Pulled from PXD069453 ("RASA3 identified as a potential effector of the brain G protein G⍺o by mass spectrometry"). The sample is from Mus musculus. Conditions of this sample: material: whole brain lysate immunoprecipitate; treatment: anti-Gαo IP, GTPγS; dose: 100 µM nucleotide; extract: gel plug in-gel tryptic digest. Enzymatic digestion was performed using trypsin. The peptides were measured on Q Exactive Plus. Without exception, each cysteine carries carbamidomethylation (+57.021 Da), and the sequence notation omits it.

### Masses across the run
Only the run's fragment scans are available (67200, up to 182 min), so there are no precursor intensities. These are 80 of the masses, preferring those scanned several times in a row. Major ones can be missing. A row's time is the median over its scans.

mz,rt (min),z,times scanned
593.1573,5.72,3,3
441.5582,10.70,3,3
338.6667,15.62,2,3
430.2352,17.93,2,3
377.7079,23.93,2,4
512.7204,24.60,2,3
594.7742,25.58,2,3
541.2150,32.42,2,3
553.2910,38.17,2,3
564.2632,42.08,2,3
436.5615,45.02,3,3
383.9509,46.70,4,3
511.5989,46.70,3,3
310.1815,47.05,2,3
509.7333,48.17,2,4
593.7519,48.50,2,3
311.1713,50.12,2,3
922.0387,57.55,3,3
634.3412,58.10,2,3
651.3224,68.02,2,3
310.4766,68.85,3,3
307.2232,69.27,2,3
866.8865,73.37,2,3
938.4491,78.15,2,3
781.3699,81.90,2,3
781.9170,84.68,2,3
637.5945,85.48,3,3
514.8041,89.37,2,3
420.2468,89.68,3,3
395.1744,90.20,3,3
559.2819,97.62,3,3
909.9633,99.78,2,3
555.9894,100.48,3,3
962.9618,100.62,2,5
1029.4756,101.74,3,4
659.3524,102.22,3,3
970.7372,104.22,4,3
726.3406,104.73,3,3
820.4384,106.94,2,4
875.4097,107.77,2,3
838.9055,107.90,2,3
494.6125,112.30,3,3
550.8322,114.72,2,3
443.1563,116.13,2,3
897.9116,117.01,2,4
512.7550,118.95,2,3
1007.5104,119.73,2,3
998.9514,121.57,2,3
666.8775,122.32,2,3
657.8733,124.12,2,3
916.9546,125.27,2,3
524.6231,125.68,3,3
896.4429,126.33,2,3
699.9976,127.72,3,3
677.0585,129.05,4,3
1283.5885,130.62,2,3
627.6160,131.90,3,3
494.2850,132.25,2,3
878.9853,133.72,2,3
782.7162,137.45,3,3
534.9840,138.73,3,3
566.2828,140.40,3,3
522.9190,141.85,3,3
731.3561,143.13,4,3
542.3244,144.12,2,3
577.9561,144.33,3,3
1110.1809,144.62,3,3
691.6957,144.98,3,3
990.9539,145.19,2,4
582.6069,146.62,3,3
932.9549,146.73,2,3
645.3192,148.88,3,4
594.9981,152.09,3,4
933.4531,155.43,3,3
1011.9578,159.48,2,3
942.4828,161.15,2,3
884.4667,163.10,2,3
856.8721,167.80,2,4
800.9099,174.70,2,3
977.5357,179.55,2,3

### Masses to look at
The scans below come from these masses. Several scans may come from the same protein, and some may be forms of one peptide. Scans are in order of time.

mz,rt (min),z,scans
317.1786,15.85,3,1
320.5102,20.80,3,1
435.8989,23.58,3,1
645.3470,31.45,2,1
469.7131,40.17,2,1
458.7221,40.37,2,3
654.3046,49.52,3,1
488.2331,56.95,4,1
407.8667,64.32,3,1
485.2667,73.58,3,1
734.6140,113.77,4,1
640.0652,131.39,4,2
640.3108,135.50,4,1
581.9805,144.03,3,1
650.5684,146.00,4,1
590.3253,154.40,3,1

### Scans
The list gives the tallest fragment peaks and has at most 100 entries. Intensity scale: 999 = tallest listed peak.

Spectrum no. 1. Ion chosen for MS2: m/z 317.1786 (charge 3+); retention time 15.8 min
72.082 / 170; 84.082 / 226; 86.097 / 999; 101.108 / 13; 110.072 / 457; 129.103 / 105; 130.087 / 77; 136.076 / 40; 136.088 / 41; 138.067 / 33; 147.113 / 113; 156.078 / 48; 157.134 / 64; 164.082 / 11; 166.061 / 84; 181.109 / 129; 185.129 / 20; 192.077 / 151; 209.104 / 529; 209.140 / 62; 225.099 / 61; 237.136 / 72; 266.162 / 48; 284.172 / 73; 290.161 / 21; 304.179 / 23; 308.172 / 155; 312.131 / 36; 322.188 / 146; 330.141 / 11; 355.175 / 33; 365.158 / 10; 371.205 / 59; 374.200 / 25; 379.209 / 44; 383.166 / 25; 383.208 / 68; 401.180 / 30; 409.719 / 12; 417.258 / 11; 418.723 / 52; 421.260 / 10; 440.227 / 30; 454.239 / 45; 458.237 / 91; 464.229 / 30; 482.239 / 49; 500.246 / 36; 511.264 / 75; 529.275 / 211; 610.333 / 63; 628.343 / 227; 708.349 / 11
Fragment assignments: 86.10 [immonium L/I], 209.10 [internal AH], 110.07 [immonium H], 628.34 [y6], 84.08 [immonium K-NH3], 529.28 [y5], 72.08 [immonium V], 308.17 [internal AHV], 322.19 [b3], 181.11 [internal AH-CO], 147.11 [y1], 129.10 [y1-H2O], 458.24 [y4], 130.09 [y1-NH3], 511.26 [y5-H2O], 284.17 [y2], 237.14 [internal HV], 383.21 [y7 2+], 157.13 [a2], 610.33 [y6-H2O], 209.14 [internal HV-CO], 225.10 [internal SH], 371.21 [y3], 418.72 [y8 2+], 266.16 [y2-H2O], 379.21 [internal AHVA], 312.13 [internal SSH], 440.23 [y4-H2O], 383.17 [internal ASSH], 374.20 [y7-H2O 2+], 304.18 [b3-H2O], 185.13 [b2], 101.11 [immonium K], 409.72 [y8-H2O 2+], 421.26 [b4]
Proposed sequence: LAHVASSHK (almost certain)

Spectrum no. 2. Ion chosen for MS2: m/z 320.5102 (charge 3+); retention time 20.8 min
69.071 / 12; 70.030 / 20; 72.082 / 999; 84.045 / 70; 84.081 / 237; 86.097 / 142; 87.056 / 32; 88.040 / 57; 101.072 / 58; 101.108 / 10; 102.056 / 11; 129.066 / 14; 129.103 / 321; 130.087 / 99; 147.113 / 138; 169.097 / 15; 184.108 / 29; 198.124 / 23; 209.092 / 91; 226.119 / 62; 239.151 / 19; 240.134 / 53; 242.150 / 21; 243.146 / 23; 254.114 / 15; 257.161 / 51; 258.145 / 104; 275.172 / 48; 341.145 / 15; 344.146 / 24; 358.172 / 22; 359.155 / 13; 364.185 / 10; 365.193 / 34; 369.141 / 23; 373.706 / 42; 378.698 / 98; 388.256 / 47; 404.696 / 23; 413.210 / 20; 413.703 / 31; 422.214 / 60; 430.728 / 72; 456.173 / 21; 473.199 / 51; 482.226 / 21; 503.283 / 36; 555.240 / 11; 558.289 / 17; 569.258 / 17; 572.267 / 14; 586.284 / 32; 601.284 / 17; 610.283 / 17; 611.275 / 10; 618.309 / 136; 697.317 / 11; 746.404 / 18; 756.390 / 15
Fragment assignments: 72.08 [immonium V], 129.10 [y1-H2O], 84.08 [immonium K-NH3], 86.10 [immonium L/I], 147.11 [y1], 618.31 [y5], 258.15 [y2-NH3], 130.09 [y1-NH3], 430.73 [y7 2+], 84.05 [immonium Q-NH3], 422.21 [y7-NH3 2+], 101.07 [immonium Q], 88.04 [immonium D], 473.20 [internal NKDD], 257.16 [y2-H2O], 275.17 [y2], 388.26 [y3], 373.71 [y6 2+], 503.28 [y4], 365.19 [y6-NH3 2+], 87.06 [immonium N], 344.15 [internal DDI], 243.15 [internal NK], 358.17 [internal NKD], 242.15 [internal IQ], 746.40 [y6], 601.28 [y5-NH3], 572.27 [b5], 359.16 [internal KDD], 555.24 [b5-NH3], 101.11 [immonium K]
Proposed sequence: VNKDDIQK (almost certain)

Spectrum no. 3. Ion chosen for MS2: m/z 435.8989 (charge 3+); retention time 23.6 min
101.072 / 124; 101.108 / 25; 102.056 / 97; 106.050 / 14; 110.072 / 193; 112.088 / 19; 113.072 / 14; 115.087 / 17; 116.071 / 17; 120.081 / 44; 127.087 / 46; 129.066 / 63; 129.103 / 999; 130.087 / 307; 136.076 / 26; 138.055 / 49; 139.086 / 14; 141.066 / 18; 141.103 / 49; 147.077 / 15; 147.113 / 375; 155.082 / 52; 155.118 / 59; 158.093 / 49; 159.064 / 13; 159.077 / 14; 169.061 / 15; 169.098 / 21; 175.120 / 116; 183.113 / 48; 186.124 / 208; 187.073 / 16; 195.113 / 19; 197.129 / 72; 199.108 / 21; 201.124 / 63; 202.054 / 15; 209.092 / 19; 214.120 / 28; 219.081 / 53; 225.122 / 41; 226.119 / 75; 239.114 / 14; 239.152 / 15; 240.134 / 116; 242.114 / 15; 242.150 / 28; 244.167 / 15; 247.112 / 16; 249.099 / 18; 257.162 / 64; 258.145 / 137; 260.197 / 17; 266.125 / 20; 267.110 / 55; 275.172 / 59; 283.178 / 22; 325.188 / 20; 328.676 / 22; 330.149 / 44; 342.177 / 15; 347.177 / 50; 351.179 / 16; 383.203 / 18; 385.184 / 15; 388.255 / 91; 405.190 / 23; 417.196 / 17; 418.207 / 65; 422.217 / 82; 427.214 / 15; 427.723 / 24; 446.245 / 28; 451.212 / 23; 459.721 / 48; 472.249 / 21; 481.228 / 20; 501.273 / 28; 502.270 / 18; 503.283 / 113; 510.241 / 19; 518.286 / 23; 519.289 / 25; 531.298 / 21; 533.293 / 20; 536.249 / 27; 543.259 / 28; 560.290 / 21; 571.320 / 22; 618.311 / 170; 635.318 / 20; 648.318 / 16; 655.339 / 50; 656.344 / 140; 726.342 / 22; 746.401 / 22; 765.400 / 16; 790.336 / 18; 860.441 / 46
Against scan 2, this peptide measures about 346.17 Da heavier. The peaks in common include scan 2's y1, y2, y3, y4, y5 and y6.
Fragment assignments: 129.10 [y1-H2O], 147.11 [y1], 130.09 [y1-NH3], 618.31 [y5], 258.15 [y2-NH3], 101.07 [immonium Q], 503.28 [y4], 388.26 [y3], 422.22 [y7-NH3 2+], 257.16 [y2-H2O], 275.17 [y2], 347.18 [b3], 459.72 [b8 2+], 183.11 [b2-NH3], 860.44 [y7], 330.15 [b3-NH3], 543.26 [b5-NH3], 446.25 [b4], 101.11 [a1], 451.21 [b8-NH3 2+], 746.40 [y6], 283.18 [b3-CH4SO], 560.29 [b5]
Proposed sequence: KAM[Oxidation]VNKDDIQK (almost certain)

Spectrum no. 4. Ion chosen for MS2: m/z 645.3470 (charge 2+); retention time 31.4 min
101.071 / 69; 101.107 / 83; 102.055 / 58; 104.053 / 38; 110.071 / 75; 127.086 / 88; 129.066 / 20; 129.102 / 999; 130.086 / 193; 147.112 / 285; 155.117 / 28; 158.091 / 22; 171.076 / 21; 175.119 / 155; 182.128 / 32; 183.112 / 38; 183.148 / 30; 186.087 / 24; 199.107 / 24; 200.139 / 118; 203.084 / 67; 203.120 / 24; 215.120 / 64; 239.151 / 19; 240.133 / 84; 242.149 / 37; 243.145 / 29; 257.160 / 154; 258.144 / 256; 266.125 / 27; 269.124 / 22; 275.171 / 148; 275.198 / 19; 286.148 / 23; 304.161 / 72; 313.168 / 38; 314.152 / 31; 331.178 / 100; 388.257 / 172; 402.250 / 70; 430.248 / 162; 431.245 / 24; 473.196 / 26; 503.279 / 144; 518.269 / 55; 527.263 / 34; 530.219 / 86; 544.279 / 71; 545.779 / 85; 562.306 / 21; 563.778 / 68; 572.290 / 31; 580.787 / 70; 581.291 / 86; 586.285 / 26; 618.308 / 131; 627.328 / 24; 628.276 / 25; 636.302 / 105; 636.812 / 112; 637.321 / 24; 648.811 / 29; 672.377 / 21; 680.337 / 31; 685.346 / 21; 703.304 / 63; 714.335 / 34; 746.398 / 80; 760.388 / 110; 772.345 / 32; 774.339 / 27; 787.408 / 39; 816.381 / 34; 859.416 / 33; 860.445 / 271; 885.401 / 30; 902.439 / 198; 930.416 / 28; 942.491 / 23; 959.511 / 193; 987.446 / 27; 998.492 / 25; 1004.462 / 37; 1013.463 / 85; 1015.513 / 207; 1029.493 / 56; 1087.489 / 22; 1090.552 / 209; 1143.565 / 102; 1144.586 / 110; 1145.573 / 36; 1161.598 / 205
Relative to scan 3, this peptide measures about 16.00 Da lighter. The peaks in common include scan 3's y1, y2, y3, y4, y5, y6 and y7. Moved by the same mass: scan 3's b3 to 331.18, b4 to 430.25.
Fragment assignments: 129.10 [y1-H2O], 147.11 [y1], 860.45 [y7], 258.14 [y2-NH3], 1090.55 [y9], 1015.51 [b9], 1161.60 [y10], 902.44 [b8], 130.09 [y1-NH3], 959.51 [y8], 388.26 [y3], 430.25 [b4], 257.16 [y2-H2O], 275.17 [y2], 503.28 [y4], 618.31 [y5], 200.14 [b2], 1144.59 [y10-NH3], 1143.57 [b10], 331.18 [b3], 581.29 [y10 2+], 545.78 [y9 2+], 101.11 [a1], 746.40 [y6], 402.25 [a4], 101.07 [immonium Q], 563.78 [b10-NH3 2+], 203.08 [internal AM], 787.41 [b7], 183.11 [b2-NH3], 313.17 [b3-H2O], 104.05 [immonium M], 242.15 [internal IQ], 527.26 [b5-NH3], 182.13 [b2-H2O], 572.29 [b10 2+], 314.15 [b3-NH3], 885.40 [b8-NH3], 243.15 [internal NK], 473.20 [internal NKDD], 998.49 [b9-NH3], 942.49 [y8-NH3], 672.38 [b6]
Proposed sequence: KAMVNKDDIQK (almost certain)

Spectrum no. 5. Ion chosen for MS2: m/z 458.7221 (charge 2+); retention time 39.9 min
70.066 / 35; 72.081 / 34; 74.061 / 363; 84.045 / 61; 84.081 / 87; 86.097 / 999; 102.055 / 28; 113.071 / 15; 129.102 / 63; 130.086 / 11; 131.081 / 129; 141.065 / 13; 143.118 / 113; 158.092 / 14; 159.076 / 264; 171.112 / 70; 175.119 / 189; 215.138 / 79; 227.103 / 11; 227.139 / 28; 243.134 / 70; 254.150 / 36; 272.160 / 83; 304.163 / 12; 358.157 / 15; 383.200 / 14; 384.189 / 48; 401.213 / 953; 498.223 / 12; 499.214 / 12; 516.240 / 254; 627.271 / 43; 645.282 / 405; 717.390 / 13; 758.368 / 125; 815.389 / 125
Fragment assignments: 86.10 [immonium L/I], 401.21 [y3], 645.28 [y5], 74.06 [a1], 159.08 [b2], 175.12 [y1], 131.08 [a2], 815.39 [y7], 758.37 [y6], 143.12 [internal GL-CO], 272.16 [b3], 215.14 [internal LE-CO], 171.11 [internal GL], 243.13 [internal LE], 84.05 [immonium E-H2O], 384.19 [y3-NH3], 627.27 [y5-H2O], 254.15 [b3-H2O], 70.07 [immonium P], 102.06 [immonium E], 383.20 [y3-H2O], 158.09 [y1-NH3], 141.07 [b2-H2O], 304.16 [y2], 499.21 [y4-NH3], 498.22 [b5-H2O], 227.10 [internal PE]
Proposed sequence: TGLEDPER (almost certain)

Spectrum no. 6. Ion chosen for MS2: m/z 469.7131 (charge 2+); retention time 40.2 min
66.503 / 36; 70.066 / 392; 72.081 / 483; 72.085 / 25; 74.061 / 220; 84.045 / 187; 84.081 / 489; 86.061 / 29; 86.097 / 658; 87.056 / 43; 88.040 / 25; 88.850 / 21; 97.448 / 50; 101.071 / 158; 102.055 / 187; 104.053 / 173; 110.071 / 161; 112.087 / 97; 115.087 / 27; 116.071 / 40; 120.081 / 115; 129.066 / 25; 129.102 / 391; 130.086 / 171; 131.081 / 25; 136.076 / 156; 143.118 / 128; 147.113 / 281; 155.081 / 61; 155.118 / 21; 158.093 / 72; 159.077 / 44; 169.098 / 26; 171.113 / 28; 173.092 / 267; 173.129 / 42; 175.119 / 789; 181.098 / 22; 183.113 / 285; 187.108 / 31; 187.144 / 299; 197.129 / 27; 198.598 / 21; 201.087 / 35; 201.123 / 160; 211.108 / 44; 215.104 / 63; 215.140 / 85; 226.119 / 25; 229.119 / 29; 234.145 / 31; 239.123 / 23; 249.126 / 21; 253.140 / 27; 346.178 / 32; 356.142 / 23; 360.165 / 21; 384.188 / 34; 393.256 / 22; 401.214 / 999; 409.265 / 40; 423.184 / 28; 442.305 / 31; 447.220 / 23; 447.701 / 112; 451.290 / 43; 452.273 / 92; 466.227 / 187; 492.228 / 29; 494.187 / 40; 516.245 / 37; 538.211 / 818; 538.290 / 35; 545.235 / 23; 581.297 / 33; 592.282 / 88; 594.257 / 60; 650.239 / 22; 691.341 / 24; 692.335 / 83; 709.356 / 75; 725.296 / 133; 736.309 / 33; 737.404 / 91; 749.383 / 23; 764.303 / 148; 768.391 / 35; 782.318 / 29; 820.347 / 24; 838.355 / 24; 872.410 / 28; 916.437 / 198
Against scan 5, the neutral mass is about 21.98 Da heavier. The peaks in common include that scan's b2, y1 and y3.
Fragment assignments: 401.21 [y3], 538.21 [b5], 175.12 [y1], 86.10 [immonium L/I], 70.07 [immonium P], 74.06 [a1], 84.05 [immonium E-H2O], 102.06 [immonium E], 764.30 [b7], 112.09 [immonium R-NH3], 158.09 [y1-NH3], 159.08 [b2], 516.25 [y4], 384.19 [y3-NH3], 736.31 [a7], 423.18 [b4], 131.08 [a2], 88.04 [immonium D], 820.35 [y7-NH3], 650.24 [y5-NH3]
Proposed sequence: TGLEDPER + a sodium ion in place of a proton (+21.982 Da) (site open) (highly likely)

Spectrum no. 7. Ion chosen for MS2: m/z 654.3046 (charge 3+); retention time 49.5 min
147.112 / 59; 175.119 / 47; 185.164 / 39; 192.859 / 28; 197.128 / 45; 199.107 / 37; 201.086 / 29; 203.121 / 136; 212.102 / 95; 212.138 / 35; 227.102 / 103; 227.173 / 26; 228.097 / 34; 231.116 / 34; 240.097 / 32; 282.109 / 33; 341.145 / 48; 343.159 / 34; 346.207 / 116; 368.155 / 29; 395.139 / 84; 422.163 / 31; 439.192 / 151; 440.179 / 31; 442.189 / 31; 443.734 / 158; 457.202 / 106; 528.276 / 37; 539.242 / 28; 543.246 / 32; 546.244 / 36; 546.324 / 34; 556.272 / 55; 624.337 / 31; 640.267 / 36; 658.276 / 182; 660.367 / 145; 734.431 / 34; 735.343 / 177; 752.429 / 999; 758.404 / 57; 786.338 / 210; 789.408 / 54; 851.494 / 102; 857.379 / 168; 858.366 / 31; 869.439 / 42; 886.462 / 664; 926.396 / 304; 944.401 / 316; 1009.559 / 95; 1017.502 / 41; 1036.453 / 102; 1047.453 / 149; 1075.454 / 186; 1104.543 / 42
Fragment assignments: 886.46 [y8], 944.40 [b8], 926.40 [b8-H2O], 786.34 [b6], 1075.45 [b9], 658.28 [b5], 857.38 [b7], 443.73 [y8 2+], 1047.45 [a9], 660.37 [y6], 346.21 [y3], 227.10 [internal PE], 147.11 [y1], 789.41 [y7], 341.15 [internal PEN], 1104.54 [y10], 869.44 [y8-NH3], 1017.50 [y9], 199.11 [internal PE-CO], 640.27 [b5-H2O], 546.32 [y5], 543.25 [b4]
Proposed sequence: [Acetyl]-ERNTDQASMPENTVAQK (more likely than not)

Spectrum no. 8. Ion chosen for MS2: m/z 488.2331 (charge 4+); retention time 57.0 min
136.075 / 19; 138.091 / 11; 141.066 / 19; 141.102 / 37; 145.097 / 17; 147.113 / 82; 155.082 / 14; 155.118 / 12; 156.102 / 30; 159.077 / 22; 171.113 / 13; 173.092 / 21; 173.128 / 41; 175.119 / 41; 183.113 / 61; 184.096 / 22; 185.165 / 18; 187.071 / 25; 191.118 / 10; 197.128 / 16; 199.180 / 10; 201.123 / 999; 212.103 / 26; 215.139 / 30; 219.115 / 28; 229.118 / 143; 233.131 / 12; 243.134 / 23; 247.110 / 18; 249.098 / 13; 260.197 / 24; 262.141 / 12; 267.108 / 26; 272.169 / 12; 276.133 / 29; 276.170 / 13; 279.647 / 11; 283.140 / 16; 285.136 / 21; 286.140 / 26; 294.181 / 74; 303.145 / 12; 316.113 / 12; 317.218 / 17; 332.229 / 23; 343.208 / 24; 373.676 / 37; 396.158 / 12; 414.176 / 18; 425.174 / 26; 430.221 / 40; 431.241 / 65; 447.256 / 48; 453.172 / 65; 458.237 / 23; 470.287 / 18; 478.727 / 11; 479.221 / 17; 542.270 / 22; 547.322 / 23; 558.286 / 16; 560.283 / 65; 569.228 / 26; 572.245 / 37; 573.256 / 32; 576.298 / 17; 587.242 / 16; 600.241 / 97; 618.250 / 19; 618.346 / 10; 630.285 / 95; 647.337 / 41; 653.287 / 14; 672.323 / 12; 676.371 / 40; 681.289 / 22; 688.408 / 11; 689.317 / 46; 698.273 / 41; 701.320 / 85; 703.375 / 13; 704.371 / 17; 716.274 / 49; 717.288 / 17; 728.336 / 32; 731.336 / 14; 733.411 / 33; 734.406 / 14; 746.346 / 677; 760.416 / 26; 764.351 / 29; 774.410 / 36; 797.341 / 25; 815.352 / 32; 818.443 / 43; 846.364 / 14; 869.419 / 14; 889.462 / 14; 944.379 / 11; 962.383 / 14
Fragment assignments: 147.11 [y1], 447.26 [y4], 647.34 [y6], 698.27 [b6-H2O], 815.35 [b7], 760.42 [y7], 569.23 [b5-H2O], 797.34 [b7-H2O], 332.23 [y3], 576.30 [y5], 587.24 [b5], 558.29 [y5-H2O], 962.38 [b8], 889.46 [y8], 731.34 [y13-NH3 2+], 944.38 [b8-H2O], 279.65 [y5-H2O 2+]
Proposed sequence: EERGDEVM[Oxidation]VELAEN[Deamidated]GKK (highly likely)

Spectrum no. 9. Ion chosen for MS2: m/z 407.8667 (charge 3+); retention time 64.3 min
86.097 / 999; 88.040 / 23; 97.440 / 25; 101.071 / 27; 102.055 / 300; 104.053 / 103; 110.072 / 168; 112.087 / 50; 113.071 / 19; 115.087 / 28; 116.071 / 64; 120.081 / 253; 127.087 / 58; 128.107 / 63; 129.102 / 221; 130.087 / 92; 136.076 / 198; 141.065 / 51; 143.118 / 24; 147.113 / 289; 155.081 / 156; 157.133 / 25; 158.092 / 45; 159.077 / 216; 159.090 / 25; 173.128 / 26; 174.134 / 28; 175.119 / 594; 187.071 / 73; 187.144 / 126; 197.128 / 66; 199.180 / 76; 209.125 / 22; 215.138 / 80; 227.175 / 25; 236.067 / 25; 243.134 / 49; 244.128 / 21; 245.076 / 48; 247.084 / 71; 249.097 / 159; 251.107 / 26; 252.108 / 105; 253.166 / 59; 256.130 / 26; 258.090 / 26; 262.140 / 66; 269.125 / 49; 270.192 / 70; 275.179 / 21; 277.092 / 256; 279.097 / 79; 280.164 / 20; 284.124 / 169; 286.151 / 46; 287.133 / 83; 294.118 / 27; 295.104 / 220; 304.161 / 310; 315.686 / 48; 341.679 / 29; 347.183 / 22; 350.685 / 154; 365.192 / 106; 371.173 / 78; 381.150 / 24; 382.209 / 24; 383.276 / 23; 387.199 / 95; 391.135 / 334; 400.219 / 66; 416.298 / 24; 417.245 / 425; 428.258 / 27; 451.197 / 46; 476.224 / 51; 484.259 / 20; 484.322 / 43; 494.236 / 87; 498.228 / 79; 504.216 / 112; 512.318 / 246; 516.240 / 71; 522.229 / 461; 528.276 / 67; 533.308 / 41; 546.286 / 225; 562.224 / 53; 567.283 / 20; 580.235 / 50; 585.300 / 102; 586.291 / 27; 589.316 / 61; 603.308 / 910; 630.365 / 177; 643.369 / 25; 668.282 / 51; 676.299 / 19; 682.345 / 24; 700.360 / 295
Fragment assignments: 86.10 [immonium L/I], 603.31 [y5], 175.12 [y1], 522.23 [b4], 417.25 [y3], 391.14 [b3-H2O], 304.16 [y2], 102.06 [immonium E], 700.36 [y6], 277.09 [b2-H2O], 546.29 [y4], 295.10 [b2], 159.08 [internal GE-CO], 284.12 [internal PGE], 110.07 [immonium H], 155.08 [internal PG], 350.69 [y6 2+], 504.22 [b4-H2O], 365.19 [internal HNI], 252.11 [internal HN], 585.30 [y5-H2O], 494.24 [a4], 287.13 [y2-NH3], 215.14 [internal EL-CO], 187.07 [internal GE], 528.28 [y4-H2O], 400.22 [y3-NH3], 127.09 [internal PG-CO], 112.09 [immonium R-NH3], 243.13 [internal EL], 286.15 [y2-H2O], 158.09 [y1-NH3], 341.68 [y6-H2O 2+], 381.15 [a3], 682.35 [y6-H2O], 382.21 [internal NIPG], 88.04 [immonium D], 209.13 [y3 2+], 676.30 [b6]
Proposed sequence: [Acetyl]-DHNIPGELER (highly likely)

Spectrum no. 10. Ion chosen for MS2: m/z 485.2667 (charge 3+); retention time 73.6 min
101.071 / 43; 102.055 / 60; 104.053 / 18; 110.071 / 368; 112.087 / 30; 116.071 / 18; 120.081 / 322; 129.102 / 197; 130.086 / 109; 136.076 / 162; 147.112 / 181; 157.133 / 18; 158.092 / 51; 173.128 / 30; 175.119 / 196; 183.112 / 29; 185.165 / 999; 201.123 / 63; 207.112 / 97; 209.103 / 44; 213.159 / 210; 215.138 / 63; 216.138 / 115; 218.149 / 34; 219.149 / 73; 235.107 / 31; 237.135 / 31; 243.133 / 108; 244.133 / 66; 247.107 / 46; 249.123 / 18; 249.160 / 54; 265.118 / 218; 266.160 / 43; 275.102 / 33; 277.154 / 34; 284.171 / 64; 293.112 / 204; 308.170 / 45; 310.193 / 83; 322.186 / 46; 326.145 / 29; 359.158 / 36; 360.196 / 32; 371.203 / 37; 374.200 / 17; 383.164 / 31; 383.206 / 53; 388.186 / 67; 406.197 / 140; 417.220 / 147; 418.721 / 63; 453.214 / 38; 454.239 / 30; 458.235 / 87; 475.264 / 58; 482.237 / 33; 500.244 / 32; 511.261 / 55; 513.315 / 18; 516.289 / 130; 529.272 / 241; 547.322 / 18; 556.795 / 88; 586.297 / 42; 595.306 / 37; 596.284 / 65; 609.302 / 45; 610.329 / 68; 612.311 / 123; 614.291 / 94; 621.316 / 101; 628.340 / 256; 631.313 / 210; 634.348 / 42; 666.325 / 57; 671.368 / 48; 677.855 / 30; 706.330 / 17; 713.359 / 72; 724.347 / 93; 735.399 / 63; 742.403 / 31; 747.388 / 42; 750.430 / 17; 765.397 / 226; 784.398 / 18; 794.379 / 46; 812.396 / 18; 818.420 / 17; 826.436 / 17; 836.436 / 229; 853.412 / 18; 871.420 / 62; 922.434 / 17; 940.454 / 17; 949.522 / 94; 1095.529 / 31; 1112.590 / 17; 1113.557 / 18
Against scan 1, the neutral mass is about 504.26 Da heavier. Recurring here: that scan's y1, y2, y3, y4, y5, y6, y7 2+ and y8 2+. Shifted by that mass: that scan's b3 to 826.44 (b7 here).
Fragment assignments: 185.17 [a2], 110.07 [immonium H], 628.34 [y6], 529.27 [y5], 836.44 [y8], 765.40 [y7], 265.12 [internal Q[Deamidated]Y-CO], 213.16 [b2], 293.11 [internal Q[Deamidated]Y], 129.10 [y1-H2O], 147.11 [y1], 136.08 [immonium Y], 406.20 [internal IQ[Deamidated]Y], 612.31 [y11-H2O 2+], 130.09 [y1-NH3], 243.13 [internal IQ[Deamidated]], 621.32 [y11 2+], 949.52 [y9], 556.80 [y10 2+], 458.24 [y4], 610.33 [y6-H2O], 284.17 [y2], 215.14 [internal IQ[Deamidated]-CO], 418.72 [y8 2+], 475.26 [y9 2+], 511.26 [y5-H2O], 249.16 [internal YL-CO], 383.21 [y7 2+], 671.37 [b6-H2O], 322.19 [internal LAH], 308.17 [internal AHV], 209.10 [internal AH], 266.16 [y2-H2O], 747.39 [y7-H2O], 371.20 [y3], 277.15 [internal YL], 237.14 [internal HV], 383.16 [internal ASSH], 677.86 [y12 2+], 1112.59 [y10], 374.20 [y7-H2O 2+], 826.44 [b7], 818.42 [y8-H2O]
Proposed sequence: VIQ[Deamidated]YLAHVASSHK (almost certain)

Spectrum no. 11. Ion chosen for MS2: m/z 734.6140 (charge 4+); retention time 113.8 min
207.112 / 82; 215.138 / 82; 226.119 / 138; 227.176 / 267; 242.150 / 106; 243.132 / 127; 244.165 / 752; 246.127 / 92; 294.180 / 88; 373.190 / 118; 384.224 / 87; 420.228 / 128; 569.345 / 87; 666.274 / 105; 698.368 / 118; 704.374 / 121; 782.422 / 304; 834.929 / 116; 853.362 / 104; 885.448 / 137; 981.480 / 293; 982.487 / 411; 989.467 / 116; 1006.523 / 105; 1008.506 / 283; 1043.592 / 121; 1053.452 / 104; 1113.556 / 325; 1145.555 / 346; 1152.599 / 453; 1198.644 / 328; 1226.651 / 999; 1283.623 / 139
Fragment assignments: 782.42 [y6], 885.45 [y15 2+], 698.37 [y12 2+], 834.93 [y14 2+], 1006.52 [y17 2+], 1053.45 [b9], 853.36 [b7], 207.11 [a2]
Proposed sequence: FSKVEDM[Oxidation]AELTCLNEASVLHNLKDR (highly likely)

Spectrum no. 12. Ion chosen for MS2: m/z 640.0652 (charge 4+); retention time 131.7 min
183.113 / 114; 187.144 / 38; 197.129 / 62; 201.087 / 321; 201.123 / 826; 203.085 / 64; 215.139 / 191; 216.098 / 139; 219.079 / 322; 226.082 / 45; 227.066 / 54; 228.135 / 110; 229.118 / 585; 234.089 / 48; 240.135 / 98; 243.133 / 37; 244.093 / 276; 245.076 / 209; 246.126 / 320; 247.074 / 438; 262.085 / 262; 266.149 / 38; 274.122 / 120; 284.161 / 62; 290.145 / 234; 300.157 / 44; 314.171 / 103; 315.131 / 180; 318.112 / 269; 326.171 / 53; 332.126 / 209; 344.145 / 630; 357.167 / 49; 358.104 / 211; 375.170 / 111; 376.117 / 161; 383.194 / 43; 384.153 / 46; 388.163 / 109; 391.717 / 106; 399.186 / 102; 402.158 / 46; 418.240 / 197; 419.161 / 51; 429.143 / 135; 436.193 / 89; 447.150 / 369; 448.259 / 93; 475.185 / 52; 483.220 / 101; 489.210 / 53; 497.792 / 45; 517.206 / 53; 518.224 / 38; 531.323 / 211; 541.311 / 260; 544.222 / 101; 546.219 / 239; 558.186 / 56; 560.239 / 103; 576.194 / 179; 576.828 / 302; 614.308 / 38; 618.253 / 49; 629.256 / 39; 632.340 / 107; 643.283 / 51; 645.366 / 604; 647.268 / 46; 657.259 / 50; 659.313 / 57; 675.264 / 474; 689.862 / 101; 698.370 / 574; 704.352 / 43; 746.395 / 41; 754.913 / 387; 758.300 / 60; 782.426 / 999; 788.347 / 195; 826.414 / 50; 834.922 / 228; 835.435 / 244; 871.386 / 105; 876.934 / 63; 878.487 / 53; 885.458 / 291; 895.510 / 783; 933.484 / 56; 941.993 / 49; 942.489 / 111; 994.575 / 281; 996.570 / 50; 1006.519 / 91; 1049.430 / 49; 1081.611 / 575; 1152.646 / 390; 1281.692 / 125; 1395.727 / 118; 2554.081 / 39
Relative to scan 11, the neutral mass is about 378.20 Da lighter. Recurring here: scan 11's y6, y12 2+, y14 2+, y15 2+ and y17 2+. Moved by the same mass: scan 11's b9 to 675.26 (b6 here).
Fragment assignments: 782.43 [y6], 201.12 [a2], 895.51 [y7], 344.15 [b3], 645.37 [y5], 229.12 [b2], 1081.61 [y9], 698.37 [y12 2+], 675.26 [b6], 247.07 [internal DM], 1152.65 [y10], 754.91 [y13 2+], 219.08 [internal DM-CO], 201.09 [internal AE], 246.13 [internal CL-CO], 576.83 [y10 2+], 885.46 [y15 2+], 994.58 [y8], 244.09 [internal NE], 318.11 [internal DMA], 262.09 [internal TC], 541.31 [y9 2+], 546.22 [b5], 290.15 [y2], 834.92 [y14 2+], 358.10 [internal EDM-H2O], 531.32 [y4], 245.08 [internal ED], 332.13 [internal MAE], 418.24 [y3], 788.35 [b7], 215.14 [internal LT], 315.13 [internal NEA], 376.12 [internal EDM], 216.10 [internal NE-CO], 1281.69 [y11], 274.12 [internal CL], 1395.73 [y12], 375.17 [internal LTC], 228.14 [internal LN], 388.16 [internal CLN], 632.34 [y11-H2O 2+], 391.72 [y6 2+], 871.39 [b8-H2O], 314.17 [internal AEL], 689.86 [y12-NH3 2+], 448.26 [y7 2+], 1006.52 [y17 2+], 203.09 [internal MA], 876.93 [y15-NH3 2+], 197.13 [internal LT-H2O], 933.48 [y16-NH3 2+], 227.07 [internal ED-H2O], 489.21 [internal TCLN], 878.49 [y7-NH3], 517.21 [internal CLNE], 475.19 [b4], 826.41 [y14-NH3 2+], 657.26 [b6-H2O], 941.99 [y16 2+], 1049.43 [b9], 234.09 [internal TC-CO], 647.27 [a6], 226.08 [internal NE-H2O], 497.79 [y8 2+], 746.40 [y13-NH3 2+], 187.14 [internal LT-CO], 518.22 [a5], 243.13 [internal EL]
Proposed sequence: VEDMAELTCLNEASVLHNLKDR (almost certain)

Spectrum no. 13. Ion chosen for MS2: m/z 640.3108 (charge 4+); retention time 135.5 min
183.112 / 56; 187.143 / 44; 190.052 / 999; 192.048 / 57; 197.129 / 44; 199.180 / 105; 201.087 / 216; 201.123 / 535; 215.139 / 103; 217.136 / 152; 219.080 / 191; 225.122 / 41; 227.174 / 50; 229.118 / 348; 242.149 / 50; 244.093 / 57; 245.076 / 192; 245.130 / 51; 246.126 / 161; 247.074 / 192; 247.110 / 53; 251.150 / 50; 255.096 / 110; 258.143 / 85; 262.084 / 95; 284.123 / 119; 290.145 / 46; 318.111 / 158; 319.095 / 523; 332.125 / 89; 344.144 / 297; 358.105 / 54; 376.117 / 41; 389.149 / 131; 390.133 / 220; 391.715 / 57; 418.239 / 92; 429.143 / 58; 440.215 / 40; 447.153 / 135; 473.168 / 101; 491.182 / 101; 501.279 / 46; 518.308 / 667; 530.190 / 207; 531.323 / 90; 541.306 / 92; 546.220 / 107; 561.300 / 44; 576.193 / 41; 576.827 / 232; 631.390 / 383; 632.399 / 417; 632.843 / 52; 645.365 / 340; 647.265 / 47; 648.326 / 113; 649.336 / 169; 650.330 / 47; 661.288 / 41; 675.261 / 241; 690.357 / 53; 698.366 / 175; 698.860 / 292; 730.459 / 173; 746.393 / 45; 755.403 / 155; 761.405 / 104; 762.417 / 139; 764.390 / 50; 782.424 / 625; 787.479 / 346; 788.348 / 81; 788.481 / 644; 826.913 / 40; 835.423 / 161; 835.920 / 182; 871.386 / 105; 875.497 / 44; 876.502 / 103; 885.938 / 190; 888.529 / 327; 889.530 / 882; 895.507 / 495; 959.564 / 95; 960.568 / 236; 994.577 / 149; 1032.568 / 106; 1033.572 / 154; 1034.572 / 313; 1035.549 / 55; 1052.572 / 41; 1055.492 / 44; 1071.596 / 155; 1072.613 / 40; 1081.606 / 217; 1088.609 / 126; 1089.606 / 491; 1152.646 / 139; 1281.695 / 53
Compared with scan 12, the neutral mass is about 0.98 Da heavier. Recurring here: that scan's y6 2+, y7, y8, y9, y9 2+, y10, y10 2+ and y11. Moved by the same mass, divided by the ion's charge: scan 12's y12 2+ to 698.86, y13 2+ to 755.40, y14 2+ to 835.42, y15 2+ to 885.94.
Fragment assignments: 782.42 [y6], 201.12 [a2], 895.51 [y7], 229.12 [b2], 645.37 [y5], 344.14 [b3], 698.86 [y12 2+], 675.26 [b6], 576.83 [y10 2+], 1081.61 [y9], 885.94 [y15 2+], 835.92 [y14 2+ 13C], 835.42 [y14 2+], 318.11 [internal DMA], 755.40 [y13 2+], 994.58 [y8], 1152.65 [y10], 447.15 [internal EDMA], 389.15 [internal CLN[Deamidated]], 546.22 [b5], 871.39 [b8-H2O], 541.31 [y9 2+], 418.24 [y3], 531.32 [y4], 332.13 [internal MAE], 258.14 [internal ASV], 788.35 [b7], 391.72 [y6 2+], 358.11 [internal EDM-H2O], 1281.70 [y11], 647.27 [a6], 290.15 [y2], 746.39 [y13-H2O 2+], 376.12 [internal EDM]
Proposed sequence: VEDMAELTCLN[Deamidated]EASVLHNLKDR (highly likely)

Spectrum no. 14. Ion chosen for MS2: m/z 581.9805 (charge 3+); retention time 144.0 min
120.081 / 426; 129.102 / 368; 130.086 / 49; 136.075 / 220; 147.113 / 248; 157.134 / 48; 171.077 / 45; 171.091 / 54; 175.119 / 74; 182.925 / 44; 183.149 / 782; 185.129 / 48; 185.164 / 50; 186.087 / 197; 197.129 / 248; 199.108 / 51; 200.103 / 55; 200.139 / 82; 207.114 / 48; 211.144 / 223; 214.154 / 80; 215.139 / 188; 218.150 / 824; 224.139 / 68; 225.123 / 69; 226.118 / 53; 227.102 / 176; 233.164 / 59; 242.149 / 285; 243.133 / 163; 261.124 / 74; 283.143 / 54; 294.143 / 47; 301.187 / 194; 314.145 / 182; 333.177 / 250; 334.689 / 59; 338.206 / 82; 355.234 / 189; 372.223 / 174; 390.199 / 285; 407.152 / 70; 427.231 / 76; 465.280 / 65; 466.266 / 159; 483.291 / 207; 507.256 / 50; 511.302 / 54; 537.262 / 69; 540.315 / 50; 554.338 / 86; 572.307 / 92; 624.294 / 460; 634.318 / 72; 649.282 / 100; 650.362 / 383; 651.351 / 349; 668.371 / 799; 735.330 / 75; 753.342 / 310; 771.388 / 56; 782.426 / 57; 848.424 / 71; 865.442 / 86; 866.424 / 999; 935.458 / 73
Fragment assignments: 866.42 [y8], 218.15 [y2], 668.37 [b6], 183.15 [internal PI-CO], 624.29 [y6], 120.08 [immonium F], 650.36 [b6-H2O], 129.10 [y1-H2O], 651.35 [b6-NH3], 753.34 [y7], 242.15 [b2], 390.20 [y4], 333.18 [y3], 147.11 [y1], 211.14 [internal PI], 483.29 [b4], 186.09 [internal AN], 355.23 [b3], 215.14 [internal LE-CO], 314.15 [internal QAN], 243.13 [internal LE], 466.27 [b4-NH3], 200.14 [y2-H2O], 338.21 [b3-NH3], 214.15 [a2], 427.23 [internal LQAN], 735.33 [y7-H2O], 848.42 [y8-H2O], 407.15 [internal SFGN[Deamidated]], 537.26 [y5], 225.12 [b2-NH3], 224.14 [b2-H2O], 465.28 [b4-H2O], 200.10 [internal QA], 130.09 [y1-NH3]
Proposed sequence: QLLQANPILESFGN[Deamidated]AK (almost certain)

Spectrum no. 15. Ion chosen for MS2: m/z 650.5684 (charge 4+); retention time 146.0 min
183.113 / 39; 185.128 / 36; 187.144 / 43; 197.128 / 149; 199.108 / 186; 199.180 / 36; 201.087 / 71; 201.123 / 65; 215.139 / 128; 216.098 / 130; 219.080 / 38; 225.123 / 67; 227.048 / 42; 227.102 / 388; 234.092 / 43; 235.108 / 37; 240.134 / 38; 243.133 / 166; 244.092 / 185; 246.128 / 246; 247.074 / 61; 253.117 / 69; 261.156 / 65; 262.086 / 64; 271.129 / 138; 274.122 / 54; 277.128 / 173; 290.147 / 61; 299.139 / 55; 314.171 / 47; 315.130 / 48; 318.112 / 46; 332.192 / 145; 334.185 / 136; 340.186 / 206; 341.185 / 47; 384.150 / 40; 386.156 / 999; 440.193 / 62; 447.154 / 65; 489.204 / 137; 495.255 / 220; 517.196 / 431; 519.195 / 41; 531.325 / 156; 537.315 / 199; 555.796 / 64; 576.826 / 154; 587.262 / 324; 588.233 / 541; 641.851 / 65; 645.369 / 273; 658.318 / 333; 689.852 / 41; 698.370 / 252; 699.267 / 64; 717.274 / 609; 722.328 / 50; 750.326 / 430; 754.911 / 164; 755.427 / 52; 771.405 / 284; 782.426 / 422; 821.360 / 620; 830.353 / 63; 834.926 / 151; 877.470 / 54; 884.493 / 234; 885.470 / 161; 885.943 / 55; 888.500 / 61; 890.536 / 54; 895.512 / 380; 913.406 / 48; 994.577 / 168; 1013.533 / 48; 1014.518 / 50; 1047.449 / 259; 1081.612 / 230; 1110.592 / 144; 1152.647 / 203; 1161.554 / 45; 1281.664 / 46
Relative to scan 12, the neutral mass is about 42.01 Da heavier. The peaks in common include that scan's y7, y8, y9, y10, y10 2+, y12 2+, y13 2+ and y14 2+. Moved by the same mass: scan 12's b2 to 271.13, b3 to 386.16, b4 to 517.20, b5 to 588.23, b6 to 717.27.
Fragment assignments: 386.16 [b3], 717.27 [b6], 588.23 [b5], 517.20 [b4], 782.43 [y6], 895.51 [y7], 645.37 [y5], 698.37 [y12 2+], 246.13 [internal CL-CO], 1081.61 [y9], 1152.65 [y10], 244.09 [internal NE], 994.58 [y8], 243.13 [a2], 754.91 [y13 2+], 531.33 [y4], 576.83 [y10 2+], 834.93 [y14 2+], 197.13 [internal LT-H2O], 271.13 [b2], 489.20 [a4], 216.10 [internal NE-CO], 215.14 [internal LT], 201.09 [internal AE], 253.12 [b2-H2O], 447.15 [internal EDMA], 262.09 [internal TC], 699.27 [b6-H2O], 830.35 [b7], 247.07 [internal DM], 290.15 [y2], 274.12 [internal CL], 315.13 [internal NEA], 913.41 [b8-H2O], 314.17 [internal AEL], 318.11 [internal DMA], 187.14 [internal LT-CO], 234.09 [internal TC-CO], 689.85 [y12-NH3 2+], 219.08 [internal DM-CO]
Proposed sequence: [Acetyl]-VEDMAELTCLNEASVLHNLKDR (highly likely)

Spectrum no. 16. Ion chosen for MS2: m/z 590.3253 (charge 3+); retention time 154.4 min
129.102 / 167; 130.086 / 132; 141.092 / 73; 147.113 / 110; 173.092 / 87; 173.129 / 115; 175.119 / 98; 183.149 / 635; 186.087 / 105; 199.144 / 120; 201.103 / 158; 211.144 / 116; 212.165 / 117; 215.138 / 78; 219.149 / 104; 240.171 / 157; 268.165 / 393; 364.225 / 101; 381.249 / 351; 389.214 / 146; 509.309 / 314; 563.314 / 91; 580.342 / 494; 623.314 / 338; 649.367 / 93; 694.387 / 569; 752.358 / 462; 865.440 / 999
Fragment assignments: 865.44 [y8], 183.15 [internal PI-CO], 694.39 [b6], 580.34 [b5], 752.36 [y7], 268.17 [b2], 381.25 [b3], 623.31 [y6], 509.31 [b4], 129.10 [y1-H2O], 240.17 [a2], 389.21 [y4], 130.09 [y1-NH3], 211.14 [internal PI], 147.11 [y1], 186.09 [internal AN], 364.23 [b3-NH3], 563.31 [b5-NH3]
Proposed sequence: [Delta:H(2)C(2)]-QLLQANPILESFGNAK (highly likely)

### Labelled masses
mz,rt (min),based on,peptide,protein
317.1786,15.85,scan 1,LAHVASSHK,Myh10 (or a close relative)
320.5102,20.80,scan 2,VNKDDIQK,Myh10 (or a close relative)
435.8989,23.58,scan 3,KAM[Oxidation]VNKDDIQK,Myh10
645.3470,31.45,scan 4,KAMVNKDDIQK,Myh10
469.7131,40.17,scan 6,TGLEDPER with a sodium ion in place of a proton (+21.982 Da); the site is not settled,Myh10
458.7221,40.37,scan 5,TGLEDPER,Myh10
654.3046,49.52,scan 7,[Acetyl]-ERNTDQASMPENTVAQK (uncertain),"Myh10, if the peptide is right"
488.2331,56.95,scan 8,EERGDEVM[Oxidation]VELAEN[Deamidated]GKK,Myh10
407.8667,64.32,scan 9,[Acetyl]-DHNIPGELER,Myh10
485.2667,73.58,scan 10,VIQ[Deamidated]YLAHVASSHK,Myh10 (or a close relative)
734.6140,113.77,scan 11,FSKVEDM[Oxidation]AELTCLNEASVLHNLKDR,Myh10
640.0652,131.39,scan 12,VEDMAELTCLNEASVLHNLKDR,Myh10
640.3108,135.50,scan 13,VEDMAELTCLN[Deamidated]EASVLHNLKDR,Myh10
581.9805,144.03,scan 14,QLLQANPILESFGN[Deamidated]AK,Myh10
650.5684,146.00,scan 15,[Acetyl]-VEDMAELTCLNEASVLHNLKDR,Myh10
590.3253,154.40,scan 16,[Delta:H(2)C(2)]-QLLQANPILESFGNAK,Myh10

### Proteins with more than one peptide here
- Scans 1, 2, 3, 4, 5, 6, 8, 9, 10, 11, 12, 13, 14, 15 and 16: 10 peptides of Myosin-10 (Myh10, Q61879). These scans cover residues 5-12, 52-78, 84-108, 191-203 and 207-232 of its 1976 residues. 3 of the peptides could also come from a close relative. Scan 7 may belong here too.